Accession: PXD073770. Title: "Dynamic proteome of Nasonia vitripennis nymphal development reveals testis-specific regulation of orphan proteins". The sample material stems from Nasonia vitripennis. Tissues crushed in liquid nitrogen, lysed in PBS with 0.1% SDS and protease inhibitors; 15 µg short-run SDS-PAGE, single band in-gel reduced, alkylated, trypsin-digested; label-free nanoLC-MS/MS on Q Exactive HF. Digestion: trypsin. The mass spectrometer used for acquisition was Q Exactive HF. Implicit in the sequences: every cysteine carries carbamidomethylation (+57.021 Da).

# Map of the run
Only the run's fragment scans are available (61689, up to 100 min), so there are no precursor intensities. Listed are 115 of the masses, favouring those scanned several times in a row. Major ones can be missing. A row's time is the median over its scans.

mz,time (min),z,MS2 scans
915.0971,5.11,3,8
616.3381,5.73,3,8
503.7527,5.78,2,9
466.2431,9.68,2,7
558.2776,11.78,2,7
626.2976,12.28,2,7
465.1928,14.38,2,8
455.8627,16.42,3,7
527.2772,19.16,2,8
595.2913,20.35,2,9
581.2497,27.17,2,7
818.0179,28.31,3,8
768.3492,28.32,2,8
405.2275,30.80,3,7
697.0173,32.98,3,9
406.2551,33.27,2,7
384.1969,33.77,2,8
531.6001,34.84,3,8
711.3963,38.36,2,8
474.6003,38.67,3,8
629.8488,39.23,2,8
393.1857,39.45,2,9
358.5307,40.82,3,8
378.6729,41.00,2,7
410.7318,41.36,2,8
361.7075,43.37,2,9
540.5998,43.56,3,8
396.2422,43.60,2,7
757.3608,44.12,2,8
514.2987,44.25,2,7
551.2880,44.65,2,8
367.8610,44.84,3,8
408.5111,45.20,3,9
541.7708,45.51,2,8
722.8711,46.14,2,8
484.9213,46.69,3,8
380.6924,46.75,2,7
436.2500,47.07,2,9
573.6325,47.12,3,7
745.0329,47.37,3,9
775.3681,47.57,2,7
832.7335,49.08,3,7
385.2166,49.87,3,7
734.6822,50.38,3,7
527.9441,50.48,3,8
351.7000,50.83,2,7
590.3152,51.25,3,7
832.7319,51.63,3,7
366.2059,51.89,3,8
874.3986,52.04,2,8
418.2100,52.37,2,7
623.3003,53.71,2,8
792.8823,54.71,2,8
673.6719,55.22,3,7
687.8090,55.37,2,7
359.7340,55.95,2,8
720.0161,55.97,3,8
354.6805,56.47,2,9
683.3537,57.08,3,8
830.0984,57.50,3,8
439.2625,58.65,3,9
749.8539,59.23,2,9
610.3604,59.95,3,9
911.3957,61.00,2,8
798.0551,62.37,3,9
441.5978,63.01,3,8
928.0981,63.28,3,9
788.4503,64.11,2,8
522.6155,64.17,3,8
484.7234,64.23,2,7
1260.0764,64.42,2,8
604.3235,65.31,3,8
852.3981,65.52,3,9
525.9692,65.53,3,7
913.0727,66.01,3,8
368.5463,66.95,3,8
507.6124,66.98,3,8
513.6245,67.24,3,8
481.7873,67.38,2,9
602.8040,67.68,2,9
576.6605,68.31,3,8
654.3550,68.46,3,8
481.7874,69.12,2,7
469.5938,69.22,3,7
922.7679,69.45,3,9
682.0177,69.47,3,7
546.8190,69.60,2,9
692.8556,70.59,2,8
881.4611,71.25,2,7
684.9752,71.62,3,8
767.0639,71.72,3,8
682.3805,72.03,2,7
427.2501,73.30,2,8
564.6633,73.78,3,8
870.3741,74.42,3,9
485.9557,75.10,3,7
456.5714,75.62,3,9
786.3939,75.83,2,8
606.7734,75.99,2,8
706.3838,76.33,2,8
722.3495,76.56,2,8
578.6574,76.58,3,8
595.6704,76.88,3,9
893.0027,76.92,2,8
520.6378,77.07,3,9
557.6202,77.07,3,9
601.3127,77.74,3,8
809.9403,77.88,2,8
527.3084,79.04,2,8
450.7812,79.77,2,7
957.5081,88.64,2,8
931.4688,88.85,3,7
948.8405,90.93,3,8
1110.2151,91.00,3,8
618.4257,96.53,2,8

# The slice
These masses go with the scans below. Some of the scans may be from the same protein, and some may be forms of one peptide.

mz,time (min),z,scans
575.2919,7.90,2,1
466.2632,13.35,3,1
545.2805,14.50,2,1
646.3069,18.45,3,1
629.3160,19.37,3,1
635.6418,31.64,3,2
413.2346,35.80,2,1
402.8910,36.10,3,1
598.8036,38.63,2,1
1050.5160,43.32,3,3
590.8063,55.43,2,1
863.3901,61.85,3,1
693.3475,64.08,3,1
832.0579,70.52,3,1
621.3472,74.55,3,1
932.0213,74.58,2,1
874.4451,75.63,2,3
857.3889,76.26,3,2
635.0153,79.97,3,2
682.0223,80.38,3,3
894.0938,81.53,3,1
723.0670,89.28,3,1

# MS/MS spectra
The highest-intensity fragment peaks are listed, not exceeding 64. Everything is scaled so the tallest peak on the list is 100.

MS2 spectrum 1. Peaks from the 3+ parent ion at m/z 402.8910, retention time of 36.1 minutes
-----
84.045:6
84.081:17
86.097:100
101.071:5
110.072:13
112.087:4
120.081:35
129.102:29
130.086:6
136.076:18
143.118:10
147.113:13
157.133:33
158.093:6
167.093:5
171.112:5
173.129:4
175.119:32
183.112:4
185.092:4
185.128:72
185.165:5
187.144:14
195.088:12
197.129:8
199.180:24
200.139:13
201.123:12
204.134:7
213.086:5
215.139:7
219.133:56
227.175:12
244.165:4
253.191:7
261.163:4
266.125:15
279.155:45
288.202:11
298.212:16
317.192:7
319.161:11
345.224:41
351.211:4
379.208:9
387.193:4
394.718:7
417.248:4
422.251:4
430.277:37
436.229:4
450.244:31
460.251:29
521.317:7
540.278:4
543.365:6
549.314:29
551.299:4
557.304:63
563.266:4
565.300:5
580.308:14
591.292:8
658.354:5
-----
Assignment: GHALAVTPDGLR
Estimated confidence: 0.99
Not ruled out: none close
Protein: ATP-dependent RNA helicase (100122509, A0A7M7H922)
Ion assignments:
-----
84.045:6 <?>
84.081:17 <?>
86.097:100 <immonium L/I>
101.071:5 <?>
110.072:13 <immonium H>
112.087:4 <immonium R-17>
120.081:35 <?>
129.102:29 <?>
130.086:6 <?>
136.076:18 <?>
143.118:10 <int(AV-28)>
147.113:13 <?>
157.133:33 <int(AL-28)>
158.093:6 <y1-17>
167.093:5 <a2>
171.112:5 <int(AV)>
173.129:4 <int(VT-28)>
175.119:32 <y1>
183.112:4 <int(VT-18)>
185.092:4 <int(PD-28)>
185.128:72 <int(AL)>
185.165:5 <?>
187.144:14 <?>
195.088:12 <b2>
197.129:8 <?>
199.180:24 <?>
200.139:13 <?>
201.123:12 <int(VT)>
204.134:7 <?>
213.086:5 <int(PD)>
215.139:7 <?>
219.133:56 <?>
227.175:12 <?>
244.165:4 <?>
253.191:7 <?>
261.163:4 <?>
266.125:15 <b3>
279.155:45 <y5^2+>
288.202:11 <y2>
298.212:16 <?>
317.192:7 <?>
319.161:11 <?>
345.224:41 <y3>
351.211:4 <a4>
379.208:9 <b4>
387.193:4 <?>
394.718:7 <?>
417.248:4 <?>
422.251:4 <a5>
430.277:37 <?>
436.229:4 <?>
450.244:31 <b5>
460.251:29 <y4>
521.317:7 <a6>
540.278:4 <y5-17>
543.365:6 <?>
549.314:29 <b6>
551.299:4 <?>
557.304:63 <y5>
563.266:4 <?>
565.300:5 <?>
580.308:14 <?>
591.292:8 <?>
658.354:5 <y6>
-----

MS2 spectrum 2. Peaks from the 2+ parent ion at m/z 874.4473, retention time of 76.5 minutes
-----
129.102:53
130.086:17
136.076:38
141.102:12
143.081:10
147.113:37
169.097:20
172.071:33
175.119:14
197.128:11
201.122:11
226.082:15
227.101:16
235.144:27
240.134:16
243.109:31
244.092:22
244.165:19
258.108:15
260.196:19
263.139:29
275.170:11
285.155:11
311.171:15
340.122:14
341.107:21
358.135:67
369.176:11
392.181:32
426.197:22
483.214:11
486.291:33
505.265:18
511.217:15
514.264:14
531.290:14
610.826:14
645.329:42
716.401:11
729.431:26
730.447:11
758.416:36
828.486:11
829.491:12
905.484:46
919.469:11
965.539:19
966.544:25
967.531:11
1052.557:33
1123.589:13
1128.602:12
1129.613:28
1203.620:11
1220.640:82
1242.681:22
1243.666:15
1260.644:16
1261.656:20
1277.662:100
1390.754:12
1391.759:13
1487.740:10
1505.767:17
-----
Assignment: NGADLGPAFFLNQQQK
Estimated confidence: 0.90
Not ruled out: none close
Protein: ATP-dependent RNA helicase (100122509, A0A7M7H922)
Ion assignments:
-----
129.102:53 <y1-18>
130.086:17 <y1-17>
136.076:38 <?>
141.102:12 <int(PA-28)>
143.081:10 <?>
147.113:37 <y1>
169.097:20 <int(PA)>
172.071:33 <b2>
175.119:14 <?>
197.128:11 <?>
201.122:11 <?>
226.082:15 <b3-17>
227.101:16 <?>
235.144:27 <?>
240.134:16 <?>
243.109:31 <b3>
244.092:22 <int(GAD)>
244.165:19 <?>
258.108:15 <?>
260.196:19 <?>
263.139:29 <?>
275.170:11 <y2>
285.155:11 <?>
311.171:15 <?>
340.122:14 <b4-18>
341.107:21 <b4-17>
358.135:67 <b4>
369.176:11 <?>
392.181:32 <?>
426.197:22 <?>
483.214:11 <?>
486.291:33 <?>
505.265:18 <?>
511.217:15 <b6-17>
514.264:14 <y4-17>
531.290:14 <y4>
610.826:14 <y10^2+>
645.329:42 <y5>
716.401:11 <?>
729.431:26 <?>
730.447:11 <?>
758.416:36 <y6>
828.486:11 <?>
829.491:12 <?>
905.484:46 <y7>
919.469:11 <?>
965.539:19 <?>
966.544:25 <?>
967.531:11 <?>
1052.557:33 <y8>
1123.589:13 <y9>
1128.602:12 <?>
1129.613:28 <?>
1203.620:11 <y10-17>
1220.640:82 <y10>
1242.681:22 <?>
1243.666:15 <?>
1260.644:16 <y11-17>
1261.656:20 <y11-17 iso1>
1277.662:100 <y11>
1390.754:12 <y12>
1391.759:13 <y12 iso1>
1487.740:10 <?>
1505.767:17 <y13>
-----
Probable co-eluting peptide: VYEILYHLTQPEIK (2+, m/z 873.48): y2 260.196, b2 263.139, b3 392.181, y4 486.291, b4 505.265, y7 828.486, y8 965.539, y9 1128.602

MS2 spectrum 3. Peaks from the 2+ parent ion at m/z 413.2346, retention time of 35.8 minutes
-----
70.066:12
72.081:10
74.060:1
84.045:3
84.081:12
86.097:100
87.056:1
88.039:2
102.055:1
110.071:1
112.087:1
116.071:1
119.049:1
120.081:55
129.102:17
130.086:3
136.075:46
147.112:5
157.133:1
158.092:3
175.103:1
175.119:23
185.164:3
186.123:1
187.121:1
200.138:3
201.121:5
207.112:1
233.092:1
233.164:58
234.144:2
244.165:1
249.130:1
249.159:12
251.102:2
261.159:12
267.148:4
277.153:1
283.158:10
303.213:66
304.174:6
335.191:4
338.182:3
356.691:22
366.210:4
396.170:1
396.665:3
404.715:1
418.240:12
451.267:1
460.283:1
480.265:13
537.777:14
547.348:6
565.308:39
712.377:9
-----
Assignment: no peptide assigned

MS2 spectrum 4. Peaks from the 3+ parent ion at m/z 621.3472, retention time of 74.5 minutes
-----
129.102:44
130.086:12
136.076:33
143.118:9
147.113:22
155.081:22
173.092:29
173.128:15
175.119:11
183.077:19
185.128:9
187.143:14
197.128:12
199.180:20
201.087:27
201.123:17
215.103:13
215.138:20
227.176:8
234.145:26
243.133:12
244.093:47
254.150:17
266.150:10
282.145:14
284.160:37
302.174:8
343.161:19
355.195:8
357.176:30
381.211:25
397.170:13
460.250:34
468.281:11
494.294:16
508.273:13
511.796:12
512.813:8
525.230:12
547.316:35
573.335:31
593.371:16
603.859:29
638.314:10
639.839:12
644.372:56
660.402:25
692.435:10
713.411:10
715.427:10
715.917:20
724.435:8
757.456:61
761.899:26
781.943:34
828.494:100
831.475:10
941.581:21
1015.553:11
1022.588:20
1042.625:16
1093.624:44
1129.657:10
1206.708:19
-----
Assignment: EAVDQLIASDKVVIFSK
Estimated confidence: 0.99
Not ruled out: none close
Protein: Glutaredoxin-2, mitochondrial (A0A7M7Q1I6)
Ion assignments:
-----
129.102:44 <y1-18>
130.086:12 <y1-17>
136.076:33 <?>
143.118:9 <?>
147.113:22 <y1>
155.081:22 <?>
173.092:29 <a2>
173.128:15 <?>
175.119:11 <?>
183.077:19 <b2-18>
185.128:9 <?>
187.143:14 <?>
197.128:12 <?>
199.180:20 <?>
201.087:27 <b2>
201.123:17 <?>
215.103:13 <?>
215.138:20 <?>
227.176:8 <?>
234.145:26 <y2>
243.133:12 <?>
244.093:47 <?>
254.150:17 <?>
266.150:10 <?>
282.145:14 <b3-18>
284.160:37 <?>
302.174:8 <?>
343.161:19 <int(VDQ)>
355.195:8 <?>
357.176:30 <int(DQL)>
381.211:25 <y3>
397.170:13 <b4-18>
460.250:34 <?>
468.281:11 <y8^2+>
494.294:16 <y4>
508.273:13 <?>
511.796:12 <y9^2+>
512.813:8 <?>
525.230:12 <b5-18>
547.316:35 <y10^2+>
573.335:31 <?>
593.371:16 <y5>
603.859:29 <y11^2+>
638.314:10 <b6-18>
639.839:12 <?>
644.372:56 <?>
660.402:25 <y12^2+>
692.435:10 <y6>
713.411:10 <?>
715.427:10 <y13-18^2+>
715.917:20 <y13-17^2+>
724.435:8 <y13^2+>
757.456:61 <?>
761.899:26 <?>
781.943:34 <y14^2+>
828.494:100 <?>
831.475:10 <y15^2+>
941.581:21 <?>
1015.553:11 <?>
1022.588:20 <y9>
1042.625:16 <?>
1093.624:44 <y10>
1129.657:10 <?>
1206.708:19 <y11>
-----
Probable co-eluting peptide: LSTIALALGVER (2+, m/z 621.87): y1 175.119, b2 201.123, y4 460.250, y5 573.335, y6 644.372, y7 757.456, y8 828.494, y9 941.581, y10 1042.625, y11 1129.657

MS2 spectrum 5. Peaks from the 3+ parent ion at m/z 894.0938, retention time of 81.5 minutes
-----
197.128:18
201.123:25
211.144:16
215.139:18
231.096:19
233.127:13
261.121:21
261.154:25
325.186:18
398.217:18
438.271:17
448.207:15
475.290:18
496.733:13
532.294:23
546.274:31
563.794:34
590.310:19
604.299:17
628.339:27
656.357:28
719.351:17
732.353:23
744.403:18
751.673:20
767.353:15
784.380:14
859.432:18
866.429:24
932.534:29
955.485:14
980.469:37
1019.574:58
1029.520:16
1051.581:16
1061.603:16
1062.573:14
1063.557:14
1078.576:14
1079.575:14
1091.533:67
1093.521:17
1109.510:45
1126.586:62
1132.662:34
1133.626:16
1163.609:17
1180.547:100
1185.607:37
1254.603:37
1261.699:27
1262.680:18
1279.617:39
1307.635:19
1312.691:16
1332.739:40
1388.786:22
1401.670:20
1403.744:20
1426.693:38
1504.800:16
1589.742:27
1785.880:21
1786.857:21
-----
Assignment: YPITEYQPVYFVAENFEDAKEK
Estimated confidence: 0.90
Not ruled out: none close
Protein: phenylalanine 4-monooxygenase (100115984, A0A7M7G1W4)
Ion assignments:
-----
197.128:18 <?>
201.123:25 <?>
211.144:16 <?>
215.139:18 <?>
231.096:19 <?>
233.127:13 <a2>
261.121:21 <b2>
261.154:25 <?>
325.186:18 <int(QPV)>
398.217:18 <?>
438.271:17 <?>
448.207:15 <?>
475.290:18 <y4>
496.733:13 <?>
532.294:23 <?>
546.274:31 <?>
563.794:34 <?>
590.310:19 <y5>
604.299:17 <b5>
628.339:27 <?>
656.357:28 <?>
719.351:17 <y6>
732.353:23 <int(PITEYQ)>
744.403:18 <?>
751.673:20 <?>
767.353:15 <b6>
784.380:14 <?>
859.432:18 <?>
866.429:24 <y7>
932.534:29 <?>
955.485:14 <?>
980.469:37 <y8>
1019.574:58 <?>
1029.520:16 <?>
1051.581:16 <?>
1061.603:16 <?>
1062.573:14 <?>
1063.557:14 <?>
1078.576:14 <?>
1079.575:14 <?>
1091.533:67 <b9>
1093.521:17 <?>
1109.510:45 <y9>
1126.586:62 <?>
1132.662:34 <?>
1133.626:16 <?>
1163.609:17 <?>
1180.547:100 <y10>
1185.607:37 <?>
1254.603:37 <b10>
1261.699:27 <?>
1262.680:18 <?>
1279.617:39 <y11>
1307.635:19 <?>
1312.691:16 <?>
1332.739:40 <?>
1388.786:22 <?>
1401.670:20 <b11>
1403.744:20 <?>
1426.693:38 <y12>
1504.800:16 <?>
1589.742:27 <y13>
1785.880:21 <y15>
1786.857:21 <?>
-----

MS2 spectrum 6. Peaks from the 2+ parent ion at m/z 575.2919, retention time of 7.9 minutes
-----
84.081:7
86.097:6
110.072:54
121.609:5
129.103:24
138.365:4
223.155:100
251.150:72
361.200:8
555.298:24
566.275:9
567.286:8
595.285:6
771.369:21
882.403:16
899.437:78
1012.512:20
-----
Assignment: HIQTDGVHSR
Estimated confidence: 0.90
Not ruled out: none close
Protein: ATP-dependent RNA helicase (100122509, A0A7M7H922)
Ion assignments:
-----
84.081:7 <?>
86.097:6 <immonium L/I>
110.072:54 <immonium H>
121.609:5 <?>
129.103:24 <?>
138.365:4 <?>
223.155:100 <a2>
251.150:72 <b2>
361.200:8 <b3-18>
555.298:24 <y5>
566.275:9 <parent-18^2+>
567.286:8 <a5>
595.285:6 <b5>
771.369:21 <y7>
882.403:16 <y8-17>
899.437:78 <y8>
1012.512:20 <y9>
-----

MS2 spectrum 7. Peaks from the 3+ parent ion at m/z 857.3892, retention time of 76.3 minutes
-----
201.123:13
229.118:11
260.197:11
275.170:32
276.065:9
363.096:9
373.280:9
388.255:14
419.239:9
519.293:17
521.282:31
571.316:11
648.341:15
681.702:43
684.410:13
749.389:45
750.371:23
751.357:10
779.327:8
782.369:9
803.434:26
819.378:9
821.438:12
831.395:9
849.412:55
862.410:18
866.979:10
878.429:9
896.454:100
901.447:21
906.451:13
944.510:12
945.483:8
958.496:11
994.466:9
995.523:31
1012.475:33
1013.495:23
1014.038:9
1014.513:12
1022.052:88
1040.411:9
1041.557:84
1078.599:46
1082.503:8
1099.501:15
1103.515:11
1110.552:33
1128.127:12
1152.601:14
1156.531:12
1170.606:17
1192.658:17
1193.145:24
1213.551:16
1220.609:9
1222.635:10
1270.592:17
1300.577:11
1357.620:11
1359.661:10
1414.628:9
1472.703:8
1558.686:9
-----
Assignment: GPLHTDEVYSGGSCDVFTEMIGAK
Estimated confidence: 0.99
Not ruled out: none close
Protein: Cytosolic purine 5'-nucleotidase (100121482, A0A7M7G6W2)
Ion assignments:
-----
201.123:13 <y2-17>
229.118:11 <int(EV)>
260.197:11 <?>
275.170:32 <y3>
276.065:9 <int(CD)>
363.096:9 <int(SCD)>
373.280:9 <?>
388.255:14 <y4>
419.239:9 <?>
519.293:17 <y5>
521.282:31 <?>
571.316:11 <?>
648.341:15 <y6>
681.702:43 <?>
684.410:13 <?>
749.389:45 <y7>
750.371:23 <?>
751.357:10 <?>
779.327:8 <b15-18^2+>
782.369:9 <?>
803.434:26 <?>
819.378:9 <?>
821.438:12 <?>
831.395:9 <b8-18>
849.412:55 <b8>
862.410:18 <?>
866.979:10 <?>
878.429:9 <y8-18>
896.454:100 <y8>
901.447:21 <?>
906.451:13 <?>
944.510:12 <?>
945.483:8 <?>
958.496:11 <?>
994.466:9 <b9-18>
995.523:31 <y9>
1012.475:33 <b9>
1013.495:23 <?>
1014.038:9 <?>
1014.513:12 <?>
1022.052:88 <?>
1040.411:9 <?>
1041.557:84 <?>
1078.599:46 <?>
1082.503:8 <?>
1099.501:15 <b10>
1103.515:11 <?>
1110.552:33 <y10>
1128.127:12 <?>
1152.601:14 <?>
1156.531:12 <b11>
1170.606:17 <?>
1192.658:17 <?>
1193.145:24 <?>
1213.551:16 <b12>
1220.609:9 <?>
1222.635:10 <?>
1270.592:17 <y11>
1300.577:11 <b13>
1357.620:11 <y12>
1359.661:10 <?>
1414.628:9 <y13>
1472.703:8 <?>
1558.686:9 <y15>
-----

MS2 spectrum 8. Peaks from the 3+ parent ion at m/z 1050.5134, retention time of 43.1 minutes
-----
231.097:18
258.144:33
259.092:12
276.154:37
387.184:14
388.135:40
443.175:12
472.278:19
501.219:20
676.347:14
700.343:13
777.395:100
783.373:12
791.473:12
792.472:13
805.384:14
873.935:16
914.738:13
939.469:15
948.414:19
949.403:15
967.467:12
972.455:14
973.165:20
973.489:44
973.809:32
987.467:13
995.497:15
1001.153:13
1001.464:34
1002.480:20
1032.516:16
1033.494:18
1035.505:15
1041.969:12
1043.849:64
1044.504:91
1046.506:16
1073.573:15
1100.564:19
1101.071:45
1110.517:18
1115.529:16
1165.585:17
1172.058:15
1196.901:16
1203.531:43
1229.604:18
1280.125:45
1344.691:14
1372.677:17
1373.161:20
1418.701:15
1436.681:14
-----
Assignment: no confident match

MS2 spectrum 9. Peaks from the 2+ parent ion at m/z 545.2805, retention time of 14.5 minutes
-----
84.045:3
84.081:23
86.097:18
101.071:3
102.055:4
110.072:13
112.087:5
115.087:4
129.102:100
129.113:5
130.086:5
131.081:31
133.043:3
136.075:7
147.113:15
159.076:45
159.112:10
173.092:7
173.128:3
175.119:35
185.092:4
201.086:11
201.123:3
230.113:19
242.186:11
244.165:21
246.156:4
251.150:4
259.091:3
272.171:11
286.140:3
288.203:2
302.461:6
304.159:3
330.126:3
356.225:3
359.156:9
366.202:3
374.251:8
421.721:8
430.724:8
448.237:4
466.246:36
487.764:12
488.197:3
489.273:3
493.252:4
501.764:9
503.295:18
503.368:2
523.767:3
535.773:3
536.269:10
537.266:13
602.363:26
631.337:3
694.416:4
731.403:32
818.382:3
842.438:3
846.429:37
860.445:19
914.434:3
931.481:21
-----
Assignment: SAAEEVEKAR
Estimated confidence: 0.99
Not ruled out: none close
Protein: dihydropyrimidinase (A0A7M7G4Q6)
Ion assignments:
-----
84.045:3 <immonium E-18>
84.081:23 <immonium K-17>
86.097:18 <?>
101.071:3 <?>
102.055:4 <immonium E>
110.072:13 <?>
112.087:5 <immonium R-17>
115.087:4 <?>
129.102:100 <?>
129.113:5 <immonium R>
130.086:5 <?>
131.081:31 <a2>
133.043:3 <?>
136.075:7 <?>
147.113:15 <?>
159.076:45 <b2>
159.112:10 <?>
173.092:7 <int(AE-28)>
173.128:3 <?>
175.119:35 <y1>
185.092:4 <?>
201.086:11 <int(AE)>
201.123:3 <?>
230.113:19 <b3>
242.186:11 <?>
244.165:21 <?>
246.156:4 <y2>
251.150:4 <?>
259.091:3 <int(EE)>
272.171:11 <?>
286.140:3 <?>
288.203:2 <?>
302.461:6 <?>
304.159:3 <?>
330.126:3 <?>
356.225:3 <?>
359.156:9 <b4>
366.202:3 <y6^2+>
374.251:8 <y3>
421.721:8 <y7-18^2+>
430.724:8 <y7^2+>
448.237:4 <?>
466.246:36 <y8^2+>
487.764:12 <?>
488.197:3 <b5>
489.273:3 <?>
493.252:4 <y9-17^2+>
501.764:9 <y9^2+>
503.295:18 <y4>
503.368:2 <?>
523.767:3 <?>
535.773:3 <?>
536.269:10 <parent-18^2+>
537.266:13 <?>
602.363:26 <y5>
631.337:3 <?>
694.416:4 <?>
731.403:32 <y6>
818.382:3 <?>
842.438:3 <y7-18>
846.429:37 <?>
860.445:19 <y7>
914.434:3 <?>
931.481:21 <y8>
-----

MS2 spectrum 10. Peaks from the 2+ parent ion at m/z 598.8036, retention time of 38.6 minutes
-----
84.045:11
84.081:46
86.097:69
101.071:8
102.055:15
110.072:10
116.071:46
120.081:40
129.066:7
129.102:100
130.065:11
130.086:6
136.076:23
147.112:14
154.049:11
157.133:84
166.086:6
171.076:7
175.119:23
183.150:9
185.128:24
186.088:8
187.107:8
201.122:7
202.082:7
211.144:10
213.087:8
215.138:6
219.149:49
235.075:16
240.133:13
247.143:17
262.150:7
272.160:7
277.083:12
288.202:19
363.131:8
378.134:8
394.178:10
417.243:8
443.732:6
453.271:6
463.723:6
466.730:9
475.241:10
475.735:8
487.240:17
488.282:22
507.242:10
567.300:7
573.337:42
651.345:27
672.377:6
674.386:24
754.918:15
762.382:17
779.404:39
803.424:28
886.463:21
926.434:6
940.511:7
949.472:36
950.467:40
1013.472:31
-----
Assignment: FVM[Oxidation]ETPTISR
Estimated confidence: 0.99
Not ruled out: none close
Protein: Cytosolic purine 5'-nucleotidase (100121482, A0A7M7G6W2)
Ion assignments:
-----
84.045:11 <immonium E-18>
84.081:46 <?>
86.097:69 <immonium L/I>
101.071:8 <?>
102.055:15 <immonium E>
110.072:10 <?>
116.071:46 <?>
120.081:40 <immonium F>
129.066:7 <?>
129.102:100 <?>
130.065:11 <?>
130.086:6 <?>
136.076:23 <?>
147.112:14 <?>
154.049:11 <?>
157.133:84 <?>
166.086:6 <?>
171.076:7 <?>
175.119:23 <y1>
183.150:9 <?>
185.128:24 <?>
186.088:8 <?>
187.107:8 <?>
201.122:7 <?>
202.082:7 <?>
211.144:10 <?>
213.087:8 <?>
215.138:6 <?>
219.149:49 <a2>
235.075:16 <?>
240.133:13 <?>
247.143:17 <b2>
262.150:7 <y2>
272.160:7 <?>
277.083:12 <?>
288.202:19 <?>
363.131:8 <?>
378.134:8 <int(M[Oxidation]ET)>
394.178:10 <b3>
417.243:8 <?>
443.732:6 <y8-64^2+>
453.271:6 <?>
463.723:6 <?>
466.730:9 <y8-18^2+>
475.241:10 <?>
475.735:8 <y8^2+>
487.240:17 <?>
488.282:22 <?>
507.242:10 <?>
567.300:7 <?>
573.337:42 <y5>
651.345:27 <?>
672.377:6 <?>
674.386:24 <y6>
754.918:15 <?>
762.382:17 <?>
779.404:39 <?>
803.424:28 <y7>
886.463:21 <y8-64>
926.434:6 <?>
940.511:7 <?>
949.472:36 <?>
950.467:40 <y8>
1013.472:31 <?>
-----
Probable co-eluting peptide: AISM[Oxidation]QYAELR (2+, m/z 599.30): b2 185.128, b3 272.160, y2 288.202, y3 417.243, y4 488.282, y5 651.345, y6 779.404, y7 926.434, y8 1013.472

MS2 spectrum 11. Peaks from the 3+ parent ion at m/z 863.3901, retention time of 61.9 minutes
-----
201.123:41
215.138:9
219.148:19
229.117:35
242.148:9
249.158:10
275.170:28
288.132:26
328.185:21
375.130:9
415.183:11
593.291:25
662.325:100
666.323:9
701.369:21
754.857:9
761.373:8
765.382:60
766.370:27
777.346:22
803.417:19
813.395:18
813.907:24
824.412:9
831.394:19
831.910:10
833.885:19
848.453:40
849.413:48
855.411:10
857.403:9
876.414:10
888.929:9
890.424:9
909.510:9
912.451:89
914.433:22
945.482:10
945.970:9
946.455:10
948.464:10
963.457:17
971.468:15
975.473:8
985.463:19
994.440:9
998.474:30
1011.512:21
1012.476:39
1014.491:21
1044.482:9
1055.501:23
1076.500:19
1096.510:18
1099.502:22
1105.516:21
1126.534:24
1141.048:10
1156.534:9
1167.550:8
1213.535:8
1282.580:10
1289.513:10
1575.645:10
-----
Assignment: GPLHTDEVYSGGSCDVFTEM[Oxidation]IGAK isolated at M+2
Estimated confidence: 0.90
Not ruled out: none close
Protein: Cytosolic purine 5'-nucleotidase (100121482, A0A7M7G6W2)
Ion assignments:
-----
201.123:41 <y2-17>
215.138:9 <?>
219.148:19 <?>
229.117:35 <?>
242.148:9 <int(IGA)>
249.158:10 <?>
275.170:28 <y3>
288.132:26 <?>
328.185:21 <?>
375.130:9 <?>
415.183:11 <?>
593.291:25 <?>
662.325:100 <?>
666.323:9 <?>
701.369:21 <?>
754.857:9 <?>
761.373:8 <?>
765.382:60 <y7>
766.370:27 <?>
777.346:22 <?>
803.417:19 <?>
813.395:18 <?>
813.907:24 <?>
824.412:9 <?>
831.394:19 <b8-18>
831.910:10 <?>
833.885:19 <?>
848.453:40 <y8-64>
849.413:48 <b8>
855.411:10 <?>
857.403:9 <?>
876.414:10 <?>
888.929:9 <?>
890.424:9 <?>
909.510:9 <?>
912.451:89 <y8>
914.433:22 <?>
945.482:10 <?>
945.970:9 <?>
946.455:10 <?>
948.464:10 <?>
963.457:17 <?>
971.468:15 <?>
975.473:8 <?>
985.463:19 <?>
994.440:9 <?>
998.474:30 <?>
1011.512:21 <y9>
1012.476:39 <b9>
1014.491:21 <?>
1044.482:9 <?>
1055.501:23 <?>
1076.500:19 <?>
1096.510:18 <?>
1099.502:22 <b10>
1105.516:21 <?>
1126.534:24 <y10>
1141.048:10 <?>
1156.534:9 <b11>
1167.550:8 <?>
1213.535:8 <b12>
1282.580:10 <b13-18>
1289.513:10 <?>
1575.645:10 <b15>
-----

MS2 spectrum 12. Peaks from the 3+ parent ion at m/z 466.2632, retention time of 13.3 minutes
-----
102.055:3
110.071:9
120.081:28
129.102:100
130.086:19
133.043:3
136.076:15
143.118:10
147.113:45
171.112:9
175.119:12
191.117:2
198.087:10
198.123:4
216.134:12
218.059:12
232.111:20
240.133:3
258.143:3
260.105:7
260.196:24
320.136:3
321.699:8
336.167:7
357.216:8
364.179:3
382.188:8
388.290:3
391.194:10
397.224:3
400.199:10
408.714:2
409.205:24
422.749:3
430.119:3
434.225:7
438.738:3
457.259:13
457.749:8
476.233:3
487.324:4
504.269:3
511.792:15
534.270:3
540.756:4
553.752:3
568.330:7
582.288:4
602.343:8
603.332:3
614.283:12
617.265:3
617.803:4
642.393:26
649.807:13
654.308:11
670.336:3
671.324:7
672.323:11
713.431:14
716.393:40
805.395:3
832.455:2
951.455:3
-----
Assignment: no reliable match

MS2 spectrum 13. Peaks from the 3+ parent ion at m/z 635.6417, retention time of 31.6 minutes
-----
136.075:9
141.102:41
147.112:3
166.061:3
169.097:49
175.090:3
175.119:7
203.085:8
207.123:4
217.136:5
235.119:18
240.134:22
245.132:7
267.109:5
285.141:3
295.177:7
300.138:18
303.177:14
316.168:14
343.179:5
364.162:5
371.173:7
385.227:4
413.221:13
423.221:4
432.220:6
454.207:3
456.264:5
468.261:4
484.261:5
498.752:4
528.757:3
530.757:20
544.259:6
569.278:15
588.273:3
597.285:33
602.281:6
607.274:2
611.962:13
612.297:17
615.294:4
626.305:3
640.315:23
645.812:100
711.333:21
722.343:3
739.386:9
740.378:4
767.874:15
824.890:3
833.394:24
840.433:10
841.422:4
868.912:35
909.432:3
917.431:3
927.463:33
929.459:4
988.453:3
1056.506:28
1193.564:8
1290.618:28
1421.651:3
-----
Assignment: APAMLMPHESTVAHEQR
Estimated confidence: 0.99
Not ruled out: none close
Protein: Cytosolic purine 5'-nucleotidase (100121482, A0A7M7G6W2)
Ion assignments:
-----
136.075:9 <?>
141.102:41 <a2>
147.112:3 <?>
166.061:3 <?>
169.097:49 <b2>
175.090:3 <int(AM-28)>
175.119:7 <y1>
203.085:8 <int(AM)>
207.123:4 <int(PH-28)>
217.136:5 <int(ML-28)>
235.119:18 <int(PH)>
240.134:22 <b3>
245.132:7 <int(ML)>
267.109:5 <int(HE)>
285.141:3 <y4^2+>
295.177:7 <?>
300.138:18 <int(PAM)>
303.177:14 <y2>
316.168:14 <int(AML)>
343.179:5 <a4>
364.162:5 <int(PHE)>
371.173:7 <b4>
385.227:4 <?>
413.221:13 <int(PAML)>
423.221:4 <?>
432.220:6 <y3>
454.207:3 <?>
456.264:5 <a5>
468.261:4 <?>
484.261:5 <b5>
498.752:4 <?>
528.757:3 <y9^2+>
530.757:20 <?>
544.259:6 <int(PAMLM)>
569.278:15 <y4>
588.273:3 <?>
597.285:33 <y10^2+>
602.281:6 <?>
607.274:2 <?>
611.962:13 <y16^3+>
612.297:17 <y16^3+ iso1>
615.294:4 <b6>
626.305:3 <?>
640.315:23 <y5>
645.812:100 <y11^2+>
711.333:21 <y12^2+>
722.343:3 <?>
739.386:9 <y6>
740.378:4 <?>
767.874:15 <y13^2+>
824.890:3 <?>
833.394:24 <y14^2+>
840.433:10 <y7>
841.422:4 <?>
868.912:35 <y15^2+>
909.432:3 <?>
917.431:3 <y16^2+>
927.463:33 <y8>
929.459:4 <?>
988.453:3 <?>
1056.506:28 <y9>
1193.564:8 <y10>
1290.618:28 <y11>
1421.651:3 <y12>
-----

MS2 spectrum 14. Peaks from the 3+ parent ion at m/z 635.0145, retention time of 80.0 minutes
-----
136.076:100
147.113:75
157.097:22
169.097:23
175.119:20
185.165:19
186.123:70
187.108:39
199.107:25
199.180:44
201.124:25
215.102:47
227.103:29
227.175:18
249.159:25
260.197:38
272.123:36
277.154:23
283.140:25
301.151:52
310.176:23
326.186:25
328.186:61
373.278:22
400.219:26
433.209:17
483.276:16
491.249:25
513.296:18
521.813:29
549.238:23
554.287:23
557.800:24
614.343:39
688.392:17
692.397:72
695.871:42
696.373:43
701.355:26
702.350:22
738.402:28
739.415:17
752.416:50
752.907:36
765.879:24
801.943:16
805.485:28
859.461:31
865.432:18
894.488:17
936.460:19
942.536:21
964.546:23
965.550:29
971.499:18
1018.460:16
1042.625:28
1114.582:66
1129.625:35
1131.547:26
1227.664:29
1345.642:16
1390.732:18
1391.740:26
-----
Assignment: GKDVLYIGDHIFGDILK
Estimated confidence: 0.99
Not ruled out: none close
Protein: Cytosolic purine 5'-nucleotidase (100121482, A0A7M7G6W2)
Ion assignments:
-----
136.076:100 <immonium Y>
147.113:75 <y1>
157.097:22 <?>
169.097:23 <b2-17>
175.119:20 <?>
185.165:19 <?>
186.123:70 <b2>
187.108:39 <int(DV-28)>
199.107:25 <?>
199.180:44 <int(IL-28)>
201.124:25 <?>
215.102:47 <int(DV)>
227.103:29 <?>
227.175:18 <int(IL)>
249.159:25 <int(LY-28)>
260.197:38 <y2>
272.123:36 <?>
277.154:23 <int(LY)>
283.140:25 <b3-18>
301.151:52 <b3>
310.176:23 <?>
326.186:25 <?>
328.186:61 <int(DVL)>
373.278:22 <y3>
400.219:26 <b4>
433.209:17 <int(IFGD)>
483.276:16 <?>
491.249:25 <int(DVLY)>
513.296:18 <b5>
521.813:29 <?>
549.238:23 <?>
554.287:23 <?>
557.800:24 <y10^2+>
614.343:39 <y11^2+>
688.392:17 <?>
692.397:72 <y6>
695.871:42 <y12^2+>
696.373:43 <y12^2+ iso1>
701.355:26 <?>
702.350:22 <?>
738.402:28 <?>
739.415:17 <?>
752.416:50 <y13^2+>
752.907:36 <?>
765.879:24 <b14^2+>
801.943:16 <y14^2+>
805.485:28 <y7>
859.461:31 <y15^2+>
865.432:18 <?>
894.488:17 <?>
936.460:19 <?>
942.536:21 <y8>
964.546:23 <?>
965.550:29 <?>
971.499:18 <?>
1018.460:16 <?>
1042.625:28 <?>
1114.582:66 <y10>
1129.625:35 <?>
1131.547:26 <?>
1227.664:29 <y11>
1345.642:16 <?>
1390.732:18 <y12>
1391.740:26 <y12 iso1>
-----

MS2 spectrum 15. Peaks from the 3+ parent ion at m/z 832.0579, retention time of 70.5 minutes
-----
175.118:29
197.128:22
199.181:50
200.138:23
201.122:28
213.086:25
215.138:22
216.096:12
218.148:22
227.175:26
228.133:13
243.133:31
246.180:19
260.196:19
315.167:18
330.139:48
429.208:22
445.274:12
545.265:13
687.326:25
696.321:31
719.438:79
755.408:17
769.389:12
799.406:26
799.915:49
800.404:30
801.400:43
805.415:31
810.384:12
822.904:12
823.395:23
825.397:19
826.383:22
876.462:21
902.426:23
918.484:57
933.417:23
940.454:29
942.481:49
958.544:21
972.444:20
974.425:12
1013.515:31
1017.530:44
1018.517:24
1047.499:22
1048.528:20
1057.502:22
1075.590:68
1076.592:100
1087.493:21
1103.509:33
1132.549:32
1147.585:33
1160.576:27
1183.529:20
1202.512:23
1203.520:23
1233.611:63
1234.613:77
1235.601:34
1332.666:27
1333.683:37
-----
Assignment: KADSNLLDDDDMFAHEELSSLK isolated at M+1
Estimated confidence: 0.85
Not ruled out: anything else, probability 0.15
Ion assignments:
-----
175.118:29 <?>
197.128:22 <?>
199.181:50 <?>
200.138:23 <b2>
201.122:28 <?>
213.086:25 <?>
215.138:22 <?>
216.096:12 <?>
218.148:22 <?>
227.175:26 <?>
228.133:13 <?>
243.133:31 <?>
246.180:19 <?>
260.196:19 <y2>
315.167:18 <b3>
330.139:48 <?>
429.208:22 <?>
445.274:12 <?>
545.265:13 <?>
687.326:25 <?>
696.321:31 <?>
719.438:79 <?>
755.408:17 <?>
769.389:12 <?>
799.406:26 <?>
799.915:49 <?>
800.404:30 <?>
801.400:43 <?>
805.415:31 <y7>
810.384:12 <?>
822.904:12 <?>
823.395:23 <?>
825.397:19 <?>
826.383:22 <?>
876.462:21 <?>
902.426:23 <?>
918.484:57 <?>
933.417:23 <?>
940.454:29 <?>
942.481:49 <y8>
958.544:21 <?>
972.444:20 <?>
974.425:12 <?>
1013.515:31 <y9>
1017.530:44 <?>
1018.517:24 <?>
1047.499:22 <?>
1048.528:20 <?>
1057.502:22 <?>
1075.590:68 <?>
1076.592:100 <?>
1087.493:21 <b10>
1103.509:33 <?>
1132.549:32 <?>
1147.585:33 <?>
1160.576:27 <y10>
1183.529:20 <?>
1202.512:23 <b11>
1203.520:23 <b11 iso1>
1233.611:63 <?>
1234.613:77 <?>
1235.601:34 <?>
1332.666:27 <?>
1333.683:37 <?>
-----

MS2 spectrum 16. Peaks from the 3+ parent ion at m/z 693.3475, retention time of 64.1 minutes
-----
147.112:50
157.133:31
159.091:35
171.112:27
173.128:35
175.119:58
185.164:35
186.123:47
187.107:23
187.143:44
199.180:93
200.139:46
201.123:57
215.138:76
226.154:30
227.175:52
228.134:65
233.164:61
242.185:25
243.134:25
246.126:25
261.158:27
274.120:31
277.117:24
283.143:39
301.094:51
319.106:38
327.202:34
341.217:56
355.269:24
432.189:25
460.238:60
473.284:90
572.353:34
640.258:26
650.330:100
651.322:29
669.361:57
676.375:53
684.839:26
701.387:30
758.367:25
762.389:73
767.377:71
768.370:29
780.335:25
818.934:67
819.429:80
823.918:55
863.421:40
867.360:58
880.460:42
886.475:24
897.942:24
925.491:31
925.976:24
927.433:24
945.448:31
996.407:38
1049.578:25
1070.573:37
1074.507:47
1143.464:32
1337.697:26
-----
Assignment: GTCLIFSPKEEDEVGALGR
Estimated confidence: 0.99
Not ruled out: none close
Protein: phenylalanine 4-monooxygenase (100115984, A0A7M7G1W4)
Ion assignments:
-----
147.112:50 <?>
157.133:31 <?>
159.091:35 <?>
171.112:27 <?>
173.128:35 <?>
175.119:58 <y1>
185.164:35 <?>
186.123:47 <?>
187.107:23 <?>
187.143:44 <?>
199.180:93 <?>
200.139:46 <?>
201.123:57 <?>
215.138:76 <?>
226.154:30 <?>
227.175:52 <?>
228.134:65 <int(VGA)>
233.164:61 <?>
242.185:25 <?>
243.134:25 <?>
246.126:25 <?>
261.158:27 <?>
274.120:31 <?>
277.117:24 <?>
283.143:39 <?>
301.094:51 <b3-18>
319.106:38 <b3>
327.202:34 <?>
341.217:56 <int(VGAL)>
355.269:24 <?>
432.189:25 <b4>
460.238:60 <?>
473.284:90 <y5>
572.353:34 <y6>
640.258:26 <?>
650.330:100 <y12^2+>
651.322:29 <?>
669.361:57 <?>
676.375:53 <?>
684.839:26 <y13-18^2+>
701.387:30 <y7>
758.367:25 <y14-18^2+>
762.389:73 <?>
767.377:71 <y14^2+>
768.370:29 <?>
780.335:25 <?>
818.934:67 <?>
819.429:80 <?>
823.918:55 <y15^2+>
863.421:40 <?>
867.360:58 <?>
880.460:42 <y16^2+>
886.475:24 <?>
897.942:24 <?>
925.491:31 <?>
925.976:24 <?>
927.433:24 <?>
945.448:31 <y9>
996.407:38 <?>
1049.578:25 <?>
1070.573:37 <?>
1074.507:47 <y10>
1143.464:32 <?>
1337.697:26 <?>
-----

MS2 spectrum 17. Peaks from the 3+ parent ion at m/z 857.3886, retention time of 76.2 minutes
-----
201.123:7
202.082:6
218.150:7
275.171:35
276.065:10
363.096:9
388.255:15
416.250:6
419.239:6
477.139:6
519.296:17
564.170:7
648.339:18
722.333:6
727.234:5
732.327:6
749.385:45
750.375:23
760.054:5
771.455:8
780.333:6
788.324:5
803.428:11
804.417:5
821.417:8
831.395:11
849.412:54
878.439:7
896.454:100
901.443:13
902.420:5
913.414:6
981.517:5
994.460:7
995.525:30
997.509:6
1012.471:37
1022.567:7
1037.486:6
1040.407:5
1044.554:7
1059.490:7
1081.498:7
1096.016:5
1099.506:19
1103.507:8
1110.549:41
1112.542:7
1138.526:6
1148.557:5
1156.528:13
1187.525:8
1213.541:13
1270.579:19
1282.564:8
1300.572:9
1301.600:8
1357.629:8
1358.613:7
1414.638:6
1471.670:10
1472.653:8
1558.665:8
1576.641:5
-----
Same precursor as scan 7 and at about the same time. Recurring here: scan 7's y5, y6, y7, y8, y9, y10, y11 and y13.
Assignment: GPLHTDEVYSGGSCDVFTEMIGAK
Estimated confidence: 0.99
Not ruled out: none close
Protein: Cytosolic purine 5'-nucleotidase (100121482, A0A7M7G6W2)
Ion assignments:
-----
201.123:7 <y2-17>
202.082:6 <int(SGG)>
218.150:7 <y2>
275.171:35 <y3>
276.065:10 <int(CD)>
363.096:9 <int(SCD)>
388.255:15 <y4>
416.250:6 <?>
419.239:6 <?>
477.139:6 <?>
519.296:17 <y5>
564.170:7 <?>
648.339:18 <y6>
722.333:6 <?>
727.234:5 <?>
732.327:6 <b7-18>
749.385:45 <y7>
750.375:23 <?>
760.054:5 <?>
771.455:8 <?>
780.333:6 <?>
788.324:5 <b15^2+>
803.428:11 <?>
804.417:5 <?>
821.417:8 <a8>
831.395:11 <b8-18>
849.412:54 <b8>
878.439:7 <y8-18>
896.454:100 <y8>
901.443:13 <?>
902.420:5 <?>
913.414:6 <?>
981.517:5 <?>
994.460:7 <b9-18>
995.525:30 <y9>
997.509:6 <?>
1012.471:37 <b9>
1022.567:7 <?>
1037.486:6 <?>
1040.407:5 <?>
1044.554:7 <?>
1059.490:7 <?>
1081.498:7 <b10-18>
1096.016:5 <?>
1099.506:19 <b10>
1103.507:8 <?>
1110.549:41 <y10>
1112.542:7 <?>
1138.526:6 <b11-18>
1148.557:5 <?>
1156.528:13 <b11>
1187.525:8 <?>
1213.541:13 <b12>
1270.579:19 <y11>
1282.564:8 <b13-18>
1300.572:9 <b13>
1301.600:8 <?>
1357.629:8 <?>
1358.613:7 <?>
1414.638:6 <y13>
1471.670:10 <y14>
1472.653:8 <?>
1558.665:8 <?>
1576.641:5 <?>
-----

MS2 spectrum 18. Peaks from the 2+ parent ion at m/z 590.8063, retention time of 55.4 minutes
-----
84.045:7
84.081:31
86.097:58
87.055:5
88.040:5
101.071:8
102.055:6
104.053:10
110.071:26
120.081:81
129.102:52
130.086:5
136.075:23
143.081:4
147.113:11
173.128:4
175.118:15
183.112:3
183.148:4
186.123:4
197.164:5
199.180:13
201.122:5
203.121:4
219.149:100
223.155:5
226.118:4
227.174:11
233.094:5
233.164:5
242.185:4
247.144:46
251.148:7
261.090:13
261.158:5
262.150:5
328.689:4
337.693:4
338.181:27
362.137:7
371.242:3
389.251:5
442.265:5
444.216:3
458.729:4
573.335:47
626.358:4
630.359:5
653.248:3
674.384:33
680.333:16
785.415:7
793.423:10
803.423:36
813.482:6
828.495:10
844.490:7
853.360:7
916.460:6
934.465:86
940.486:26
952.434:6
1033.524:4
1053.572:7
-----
Relative to scan 10, this peptide measures about 15.99 Da lighter. The peaks in common include scan 10's b2, y1, y2, y5, y6 and y7. Shifted by that mass: that scan's y8 to 934.465.
Assignment: FVMETPTISR
Estimated confidence: 0.99
Not ruled out: none close
Protein: Cytosolic purine 5'-nucleotidase (100121482, A0A7M7G6W2)
Ion assignments:
-----
84.045:7 <immonium E-18>
84.081:31 <?>
86.097:58 <immonium L/I>
87.055:5 <?>
88.040:5 <?>
101.071:8 <?>
102.055:6 <immonium E>
104.053:10 <immonium M>
110.071:26 <?>
120.081:81 <immonium F>
129.102:52 <?>
130.086:5 <?>
136.075:23 <?>
143.081:4 <?>
147.113:11 <?>
173.128:4 <int(IS-28)>
175.118:15 <y1>
183.112:3 <int(IS-18)>
183.148:4 <?>
186.123:4 <?>
197.164:5 <?>
199.180:13 <?>
201.122:5 <int(IS)>
203.121:4 <?>
219.149:100 <a2>
223.155:5 <?>
226.118:4 <?>
227.174:11 <?>
233.094:5 <int(ME-28)>
233.164:5 <?>
242.185:4 <?>
247.144:46 <b2>
251.148:7 <?>
261.090:13 <int(ME)>
261.158:5 <?>
262.150:5 <y2>
328.689:4 <y6-18^2+>
337.693:4 <y6^2+>
338.181:27 <?>
362.137:7 <int(MET)>
371.242:3 <?>
389.251:5 <?>
442.265:5 <?>
444.216:3 <?>
458.729:4 <y8-18^2+>
573.335:47 <y5>
626.358:4 <?>
630.359:5 <?>
653.248:3 <?>
674.384:33 <y6>
680.333:16 <?>
785.415:7 <y7-18>
793.423:10 <?>
803.423:36 <y7>
813.482:6 <?>
828.495:10 <?>
844.490:7 <?>
853.360:7 <?>
916.460:6 <y8-18>
934.465:86 <y8>
940.486:26 <?>
952.434:6 <?>
1033.524:4 <y9>
1053.572:7 <?>
-----
Probable co-eluting peptide: KLFIGGLDYR (2+, m/z 591.34): b2 242.185, y2 338.181, b3 389.251, y6 680.333, y7 793.423, b8 844.490, y8 940.486, y9 1053.572

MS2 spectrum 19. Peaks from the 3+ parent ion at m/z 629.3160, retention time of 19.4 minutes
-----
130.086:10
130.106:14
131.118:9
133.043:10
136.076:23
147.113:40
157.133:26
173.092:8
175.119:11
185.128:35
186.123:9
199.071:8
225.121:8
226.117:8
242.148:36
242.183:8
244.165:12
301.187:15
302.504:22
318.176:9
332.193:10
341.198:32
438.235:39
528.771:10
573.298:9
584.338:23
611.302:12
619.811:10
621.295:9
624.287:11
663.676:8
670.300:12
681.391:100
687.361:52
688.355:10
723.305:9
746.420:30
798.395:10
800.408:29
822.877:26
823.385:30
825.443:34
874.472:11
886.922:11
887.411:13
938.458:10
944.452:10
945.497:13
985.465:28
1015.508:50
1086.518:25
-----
Assignment: IKDSENITCGSPPDKPK
Estimated confidence: 0.99
Not ruled out: none close
Protein: phenylalanine 4-monooxygenase (100115984, A0A7M7G1W4)
Ion assignments:
-----
130.086:10 <y1-17>
130.106:14 <?>
131.118:9 <?>
133.043:10 <immonium C(cam)>
136.076:23 <?>
147.113:40 <y1>
157.133:26 <?>
173.092:8 <?>
175.119:11 <?>
185.128:35 <?>
186.123:9 <?>
199.071:8 <?>
225.121:8 <?>
226.117:8 <?>
242.148:36 <?>
242.183:8 <b2>
244.165:12 <y2>
301.187:15 <?>
302.504:22 <?>
318.176:9 <?>
332.193:10 <y6-18^2+>
341.198:32 <y6^2+>
438.235:39 <int(PPDK)>
528.771:10 <?>
573.298:9 <?>
584.338:23 <y5>
611.302:12 <?>
619.811:10 <?>
621.295:9 <?>
624.287:11 <?>
663.676:8 <?>
670.300:12 <b6-17>
681.391:100 <y6>
687.361:52 <?>
688.355:10 <?>
723.305:9 <?>
746.420:30 <?>
798.395:10 <?>
800.408:29 <b7>
822.877:26 <y15^2+>
823.385:30 <y15^2+ iso1>
825.443:34 <y8>
874.472:11 <?>
886.922:11 <y16^2+>
887.411:13 <?>
938.458:10 <?>
944.452:10 <?>
945.497:13 <?>
985.465:28 <y9>
1015.508:50 <?>
1086.518:25 <y10>
-----

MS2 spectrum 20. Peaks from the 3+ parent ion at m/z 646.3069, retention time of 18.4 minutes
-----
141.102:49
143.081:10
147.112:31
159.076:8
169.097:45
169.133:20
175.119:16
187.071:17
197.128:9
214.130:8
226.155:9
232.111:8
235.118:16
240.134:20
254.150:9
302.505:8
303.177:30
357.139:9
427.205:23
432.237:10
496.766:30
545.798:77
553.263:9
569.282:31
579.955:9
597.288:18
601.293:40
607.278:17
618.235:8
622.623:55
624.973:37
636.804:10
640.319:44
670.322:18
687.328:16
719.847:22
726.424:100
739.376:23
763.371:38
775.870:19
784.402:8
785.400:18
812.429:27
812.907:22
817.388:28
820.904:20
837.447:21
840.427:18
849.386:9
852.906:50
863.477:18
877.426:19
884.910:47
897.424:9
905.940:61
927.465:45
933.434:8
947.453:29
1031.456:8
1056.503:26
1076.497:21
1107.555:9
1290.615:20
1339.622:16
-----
Against scan 13, the neutral mass is about 32.00 Da heavier. Shared peaks include scan 13's y4, y5, y6, y7, y8, y9, y10^2+ and y11. Shifted by that mass, divided by the ion's charge: that scan's y14^2+ to 849.386, y15^2+ to 884.910, y16^2+ to 933.434, y16^3+ to 622.623.
Assignment: APAM[Oxidation]LM[Oxidation]PHESTVAHEQR
Estimated confidence: 0.99
Not ruled out: none close
Protein: Cytosolic purine 5'-nucleotidase (100121482, A0A7M7G6W2)
Ion assignments:
-----
141.102:49 <a2>
143.081:10 <?>
147.112:31 <?>
159.076:8 <?>
169.097:45 <b2>
169.133:20 <?>
175.119:16 <y1>
187.071:17 <?>
197.128:9 <?>
214.130:8 <?>
226.155:9 <?>
232.111:8 <?>
235.118:16 <?>
240.134:20 <b3>
254.150:9 <?>
302.505:8 <?>
303.177:30 <y2>
357.139:9 <?>
427.205:23 <?>
432.237:10 <?>
496.766:30 <?>
545.798:77 <?>
553.263:9 <?>
569.282:31 <y4>
579.955:9 <?>
597.288:18 <y10^2+>
601.293:40 <?>
607.278:17 <?>
618.235:8 <?>
622.623:55 <y16^3+>
624.973:37 <parent-64^3+>
636.804:10 <y11-18^2+>
640.319:44 <y5>
670.322:18 <?>
687.328:16 <?>
719.847:22 <?>
726.424:100 <?>
739.376:23 <y6>
763.371:38 <?>
775.870:19 <y13^2+>
784.402:8 <?>
785.400:18 <?>
812.429:27 <?>
812.907:22 <?>
817.388:28 <y14-64^2+>
820.904:20 <?>
837.447:21 <?>
840.427:18 <y7>
849.386:9 <y14^2+>
852.906:50 <y15-64^2+>
863.477:18 <?>
877.426:19 <?>
884.910:47 <y15^2+>
897.424:9 <?>
905.940:61 <?>
927.465:45 <y8>
933.434:8 <y16^2+>
947.453:29 <?>
1031.456:8 <?>
1056.503:26 <y9>
1076.497:21 <?>
1107.555:9 <?>
1290.615:20 <y11>
1339.622:16 <?>
-----

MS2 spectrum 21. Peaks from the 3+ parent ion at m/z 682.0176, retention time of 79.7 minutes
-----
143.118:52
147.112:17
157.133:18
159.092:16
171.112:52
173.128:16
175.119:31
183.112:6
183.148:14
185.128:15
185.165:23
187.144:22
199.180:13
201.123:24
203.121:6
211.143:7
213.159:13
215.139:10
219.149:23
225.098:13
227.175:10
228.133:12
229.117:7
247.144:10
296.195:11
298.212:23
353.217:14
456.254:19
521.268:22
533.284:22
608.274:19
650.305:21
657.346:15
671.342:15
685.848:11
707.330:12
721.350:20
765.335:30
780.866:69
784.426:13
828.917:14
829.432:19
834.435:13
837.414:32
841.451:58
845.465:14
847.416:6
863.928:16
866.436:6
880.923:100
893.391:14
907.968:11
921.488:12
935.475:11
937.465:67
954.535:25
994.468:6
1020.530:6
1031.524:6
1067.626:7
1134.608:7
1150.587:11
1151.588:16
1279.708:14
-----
Assignment: none found
A peptide near this m/z would explain some peaks: LAILLGLSQPPSR (2+, m/z 682.92): y1 175.119, b2 185.128, b3 298.212, y4 456.254, y6 671.342, y7 784.426, y8 841.451, y9 954.535, y10 1067.626

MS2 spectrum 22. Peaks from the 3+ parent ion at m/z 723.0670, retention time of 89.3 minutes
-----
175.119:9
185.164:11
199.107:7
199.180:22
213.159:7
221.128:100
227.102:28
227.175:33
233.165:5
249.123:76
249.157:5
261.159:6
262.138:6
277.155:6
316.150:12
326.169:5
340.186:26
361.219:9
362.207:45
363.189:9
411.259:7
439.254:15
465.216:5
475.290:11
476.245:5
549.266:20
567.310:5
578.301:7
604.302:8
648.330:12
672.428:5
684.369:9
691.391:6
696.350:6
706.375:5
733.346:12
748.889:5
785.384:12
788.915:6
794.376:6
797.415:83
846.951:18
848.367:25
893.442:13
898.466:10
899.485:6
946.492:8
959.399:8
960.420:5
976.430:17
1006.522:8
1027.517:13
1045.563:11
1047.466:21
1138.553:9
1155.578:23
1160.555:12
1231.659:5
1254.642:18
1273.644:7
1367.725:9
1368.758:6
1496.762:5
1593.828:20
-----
Assignment: TFLIVPELVQELHVWTDK
Estimated confidence: 0.99
Not ruled out: none close
Protein: Cytosolic purine 5'-nucleotidase (100121482, A0A7M7G6W2)
Ion assignments:
-----
175.119:9 <?>
185.164:11 <int(IV-28)>
199.107:7 <int(PE-28)>
199.180:22 <int(LI-28)>
213.159:7 <int(IV)>
221.128:100 <a2>
227.102:28 <int(PE)>
227.175:33 <int(LI)>
233.165:5 <int(FL-28)>
249.123:76 <b2>
249.157:5 <?>
261.159:6 <int(FL)>
262.138:6 <y2>
277.155:6 <?>
316.150:12 <?>
326.169:5 <int(VPE)>
340.186:26 <int(PEL)>
361.219:9 <?>
362.207:45 <b3>
363.189:9 <y3>
411.259:7 <?>
439.254:15 <int(IVPE)>
465.216:5 <?>
475.290:11 <b4>
476.245:5 <?>
549.266:20 <y4>
567.310:5 <int(PELVQ)>
578.301:7 <?>
604.302:8 <?>
648.330:12 <y5>
672.428:5 <?>
684.369:9 <y11^2+>
691.391:6 <?>
696.350:6 <int(PELVQE)>
706.375:5 <?>
733.346:12 <?>
748.889:5 <y12^2+>
785.384:12 <y6>
788.915:6 <?>
794.376:6 <?>
797.415:83 <y13^2+>
846.951:18 <y14^2+>
848.367:25 <?>
893.442:13 <?>
898.466:10 <y7>
899.485:6 <?>
946.492:8 <?>
959.399:8 <?>
960.420:5 <?>
976.430:17 <?>
1006.522:8 <?>
1027.517:13 <y8>
1045.563:11 <?>
1047.466:21 <?>
1138.553:9 <y9-17>
1155.578:23 <y9>
1160.555:12 <?>
1231.659:5 <?>
1254.642:18 <y10>
1273.644:7 <?>
1367.725:9 <y11>
1368.758:6 <?>
1496.762:5 <y12>
1593.828:20 <y13>
-----

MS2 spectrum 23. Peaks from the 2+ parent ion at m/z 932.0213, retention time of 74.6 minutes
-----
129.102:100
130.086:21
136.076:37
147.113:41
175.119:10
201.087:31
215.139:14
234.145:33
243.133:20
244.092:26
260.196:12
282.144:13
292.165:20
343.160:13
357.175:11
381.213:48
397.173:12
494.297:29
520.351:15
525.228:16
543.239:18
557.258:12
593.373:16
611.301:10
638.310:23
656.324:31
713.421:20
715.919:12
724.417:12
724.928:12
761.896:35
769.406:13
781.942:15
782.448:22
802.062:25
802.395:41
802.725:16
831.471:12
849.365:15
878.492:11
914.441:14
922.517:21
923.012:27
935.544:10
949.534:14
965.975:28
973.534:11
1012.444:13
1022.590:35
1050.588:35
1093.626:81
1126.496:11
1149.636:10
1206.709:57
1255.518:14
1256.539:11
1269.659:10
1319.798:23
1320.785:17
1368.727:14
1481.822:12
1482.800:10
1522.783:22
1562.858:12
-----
Assignment: EAVDQLIASDKVVIFSK isolated at M+1
Estimated confidence: 0.99
Not ruled out: none close
Protein: Glutaredoxin-2, mitochondrial (A0A7M7Q1I6)
Ion assignments:
-----
129.102:100 <y1-18>
130.086:21 <y1-17>
136.076:37 <?>
147.113:41 <y1>
175.119:10 <?>
201.087:31 <b2>
215.139:14 <?>
234.145:33 <y2>
243.133:20 <?>
244.092:26 <int(DQ)>
260.196:12 <?>
282.144:13 <b3-18>
292.165:20 <?>
343.160:13 <int(VDQ)>
357.175:11 <int(DQL)>
381.213:48 <y3>
397.173:12 <b4-18>
494.297:29 <y4>
520.351:15 <?>
525.228:16 <b5-18>
543.239:18 <b5>
557.258:12 <?>
593.373:16 <y5>
611.301:10 <?>
638.310:23 <b6-18>
656.324:31 <b6>
713.421:20 <?>
715.919:12 <y13-17^2+>
724.417:12 <?>
724.928:12 <?>
761.896:35 <?>
769.406:13 <b7>
781.942:15 <y14^2+>
782.448:22 <y14^2+ iso1>
802.062:25 <?>
802.395:41 <?>
802.725:16 <?>
831.471:12 <y15^2+>
849.365:15 <?>
878.492:11 <?>
914.441:14 <?>
922.517:21 <parent-18^2+>
923.012:27 <parent-17^2+>
935.544:10 <y8>
949.534:14 <?>
965.975:28 <?>
973.534:11 <?>
1012.444:13 <?>
1022.590:35 <y9>
1050.588:35 <?>
1093.626:81 <y10>
1126.496:11 <?>
1149.636:10 <?>
1206.709:57 <y11>
1255.518:14 <?>
1256.539:11 <?>
1269.659:10 <b12>
1319.798:23 <y12>
1320.785:17 <?>
1368.727:14 <b13>
1481.822:12 <b14>
1482.800:10 <?>
1522.783:22 <?>
1562.858:12 <y14>
-----

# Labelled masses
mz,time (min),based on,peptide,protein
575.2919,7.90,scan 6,HIQTDGVHSR,ATP-dependent RNA helicase (A0A7M7H922)
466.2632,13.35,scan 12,unknown,-
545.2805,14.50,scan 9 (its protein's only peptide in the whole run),SAAEEVEKAR,dihydropyrimidinase (A0A7M7G4Q6) (rests on one peptide)
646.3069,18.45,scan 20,APAM[Oxidation]LM[Oxidation]PHESTVAHEQR,Cytosolic purine 5'-nucleotidase (A0A7M7G6W2)
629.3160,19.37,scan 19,IKDSENITCGSPPDKPK,phenylalanine 4-monooxygenase (A0A7M7G1W4)
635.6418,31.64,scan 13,APAMLMPHESTVAHEQR,Cytosolic purine 5'-nucleotidase (A0A7M7G6W2)
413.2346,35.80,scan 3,unknown,-
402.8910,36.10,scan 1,GHALAVTPDGLR,ATP-dependent RNA helicase (A0A7M7H922)
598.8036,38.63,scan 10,FVM[Oxidation]ETPTISR,Cytosolic purine 5'-nucleotidase (A0A7M7G6W2)
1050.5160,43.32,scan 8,unknown,-
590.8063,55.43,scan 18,FVMETPTISR,Cytosolic purine 5'-nucleotidase (A0A7M7G6W2)
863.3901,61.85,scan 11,GPLHTDEVYSGGSCDVFTEM[Oxidation]IGAK isolated at M+2,Cytosolic purine 5'-nucleotidase (A0A7M7G6W2)
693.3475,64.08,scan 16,GTCLIFSPKEEDEVGALGR,phenylalanine 4-monooxygenase (A0A7M7G1W4)
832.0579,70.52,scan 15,KADSNLLDDDDMFAHEELSSLK isolated at M+1,-
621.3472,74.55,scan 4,EAVDQLIASDKVVIFSK,"Glutaredoxin-2, mitochondrial (A0A7M7Q1I6)"
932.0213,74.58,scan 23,EAVDQLIASDKVVIFSK isolated at M+1,"Glutaredoxin-2, mitochondrial (A0A7M7Q1I6)"
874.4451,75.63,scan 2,NGADLGPAFFLNQQQK,ATP-dependent RNA helicase (A0A7M7H922)
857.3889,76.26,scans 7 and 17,GPLHTDEVYSGGSCDVFTEMIGAK,Cytosolic purine 5'-nucleotidase (A0A7M7G6W2)
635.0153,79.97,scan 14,GKDVLYIGDHIFGDILK,Cytosolic purine 5'-nucleotidase (A0A7M7G6W2)
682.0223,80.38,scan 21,unknown,-
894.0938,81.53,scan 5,YPITEYQPVYFVAENFEDAKEK,phenylalanine 4-monooxygenase (A0A7M7G1W4)
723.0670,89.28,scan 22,TFLIVPELVQELHVWTDK,Cytosolic purine 5'-nucleotidase (A0A7M7G6W2)

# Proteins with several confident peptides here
- Scans 1, 2 and 6: 3 peptides of ATP-dependent RNA helicase (100122509, A0A7M7H922). These scans cover residues 97-108, 207-222 and 464-473 of its 730 residues.
- Scans 5, 16 and 19: 3 peptides of phenylalanine 4-monooxygenase (100115984, A0A7M7G1W4). These scans cover residues 6-22, 39-57 and 383-404 of its 459 residues.
- Scans 7, 10, 11, 13, 14, 17, 18, 20 and 22: 5 peptides of Cytosolic purine 5'-nucleotidase (100121482, A0A7M7G6W2). These scans cover residues 364-404, 413-430 and 524-550 of its 635 residues.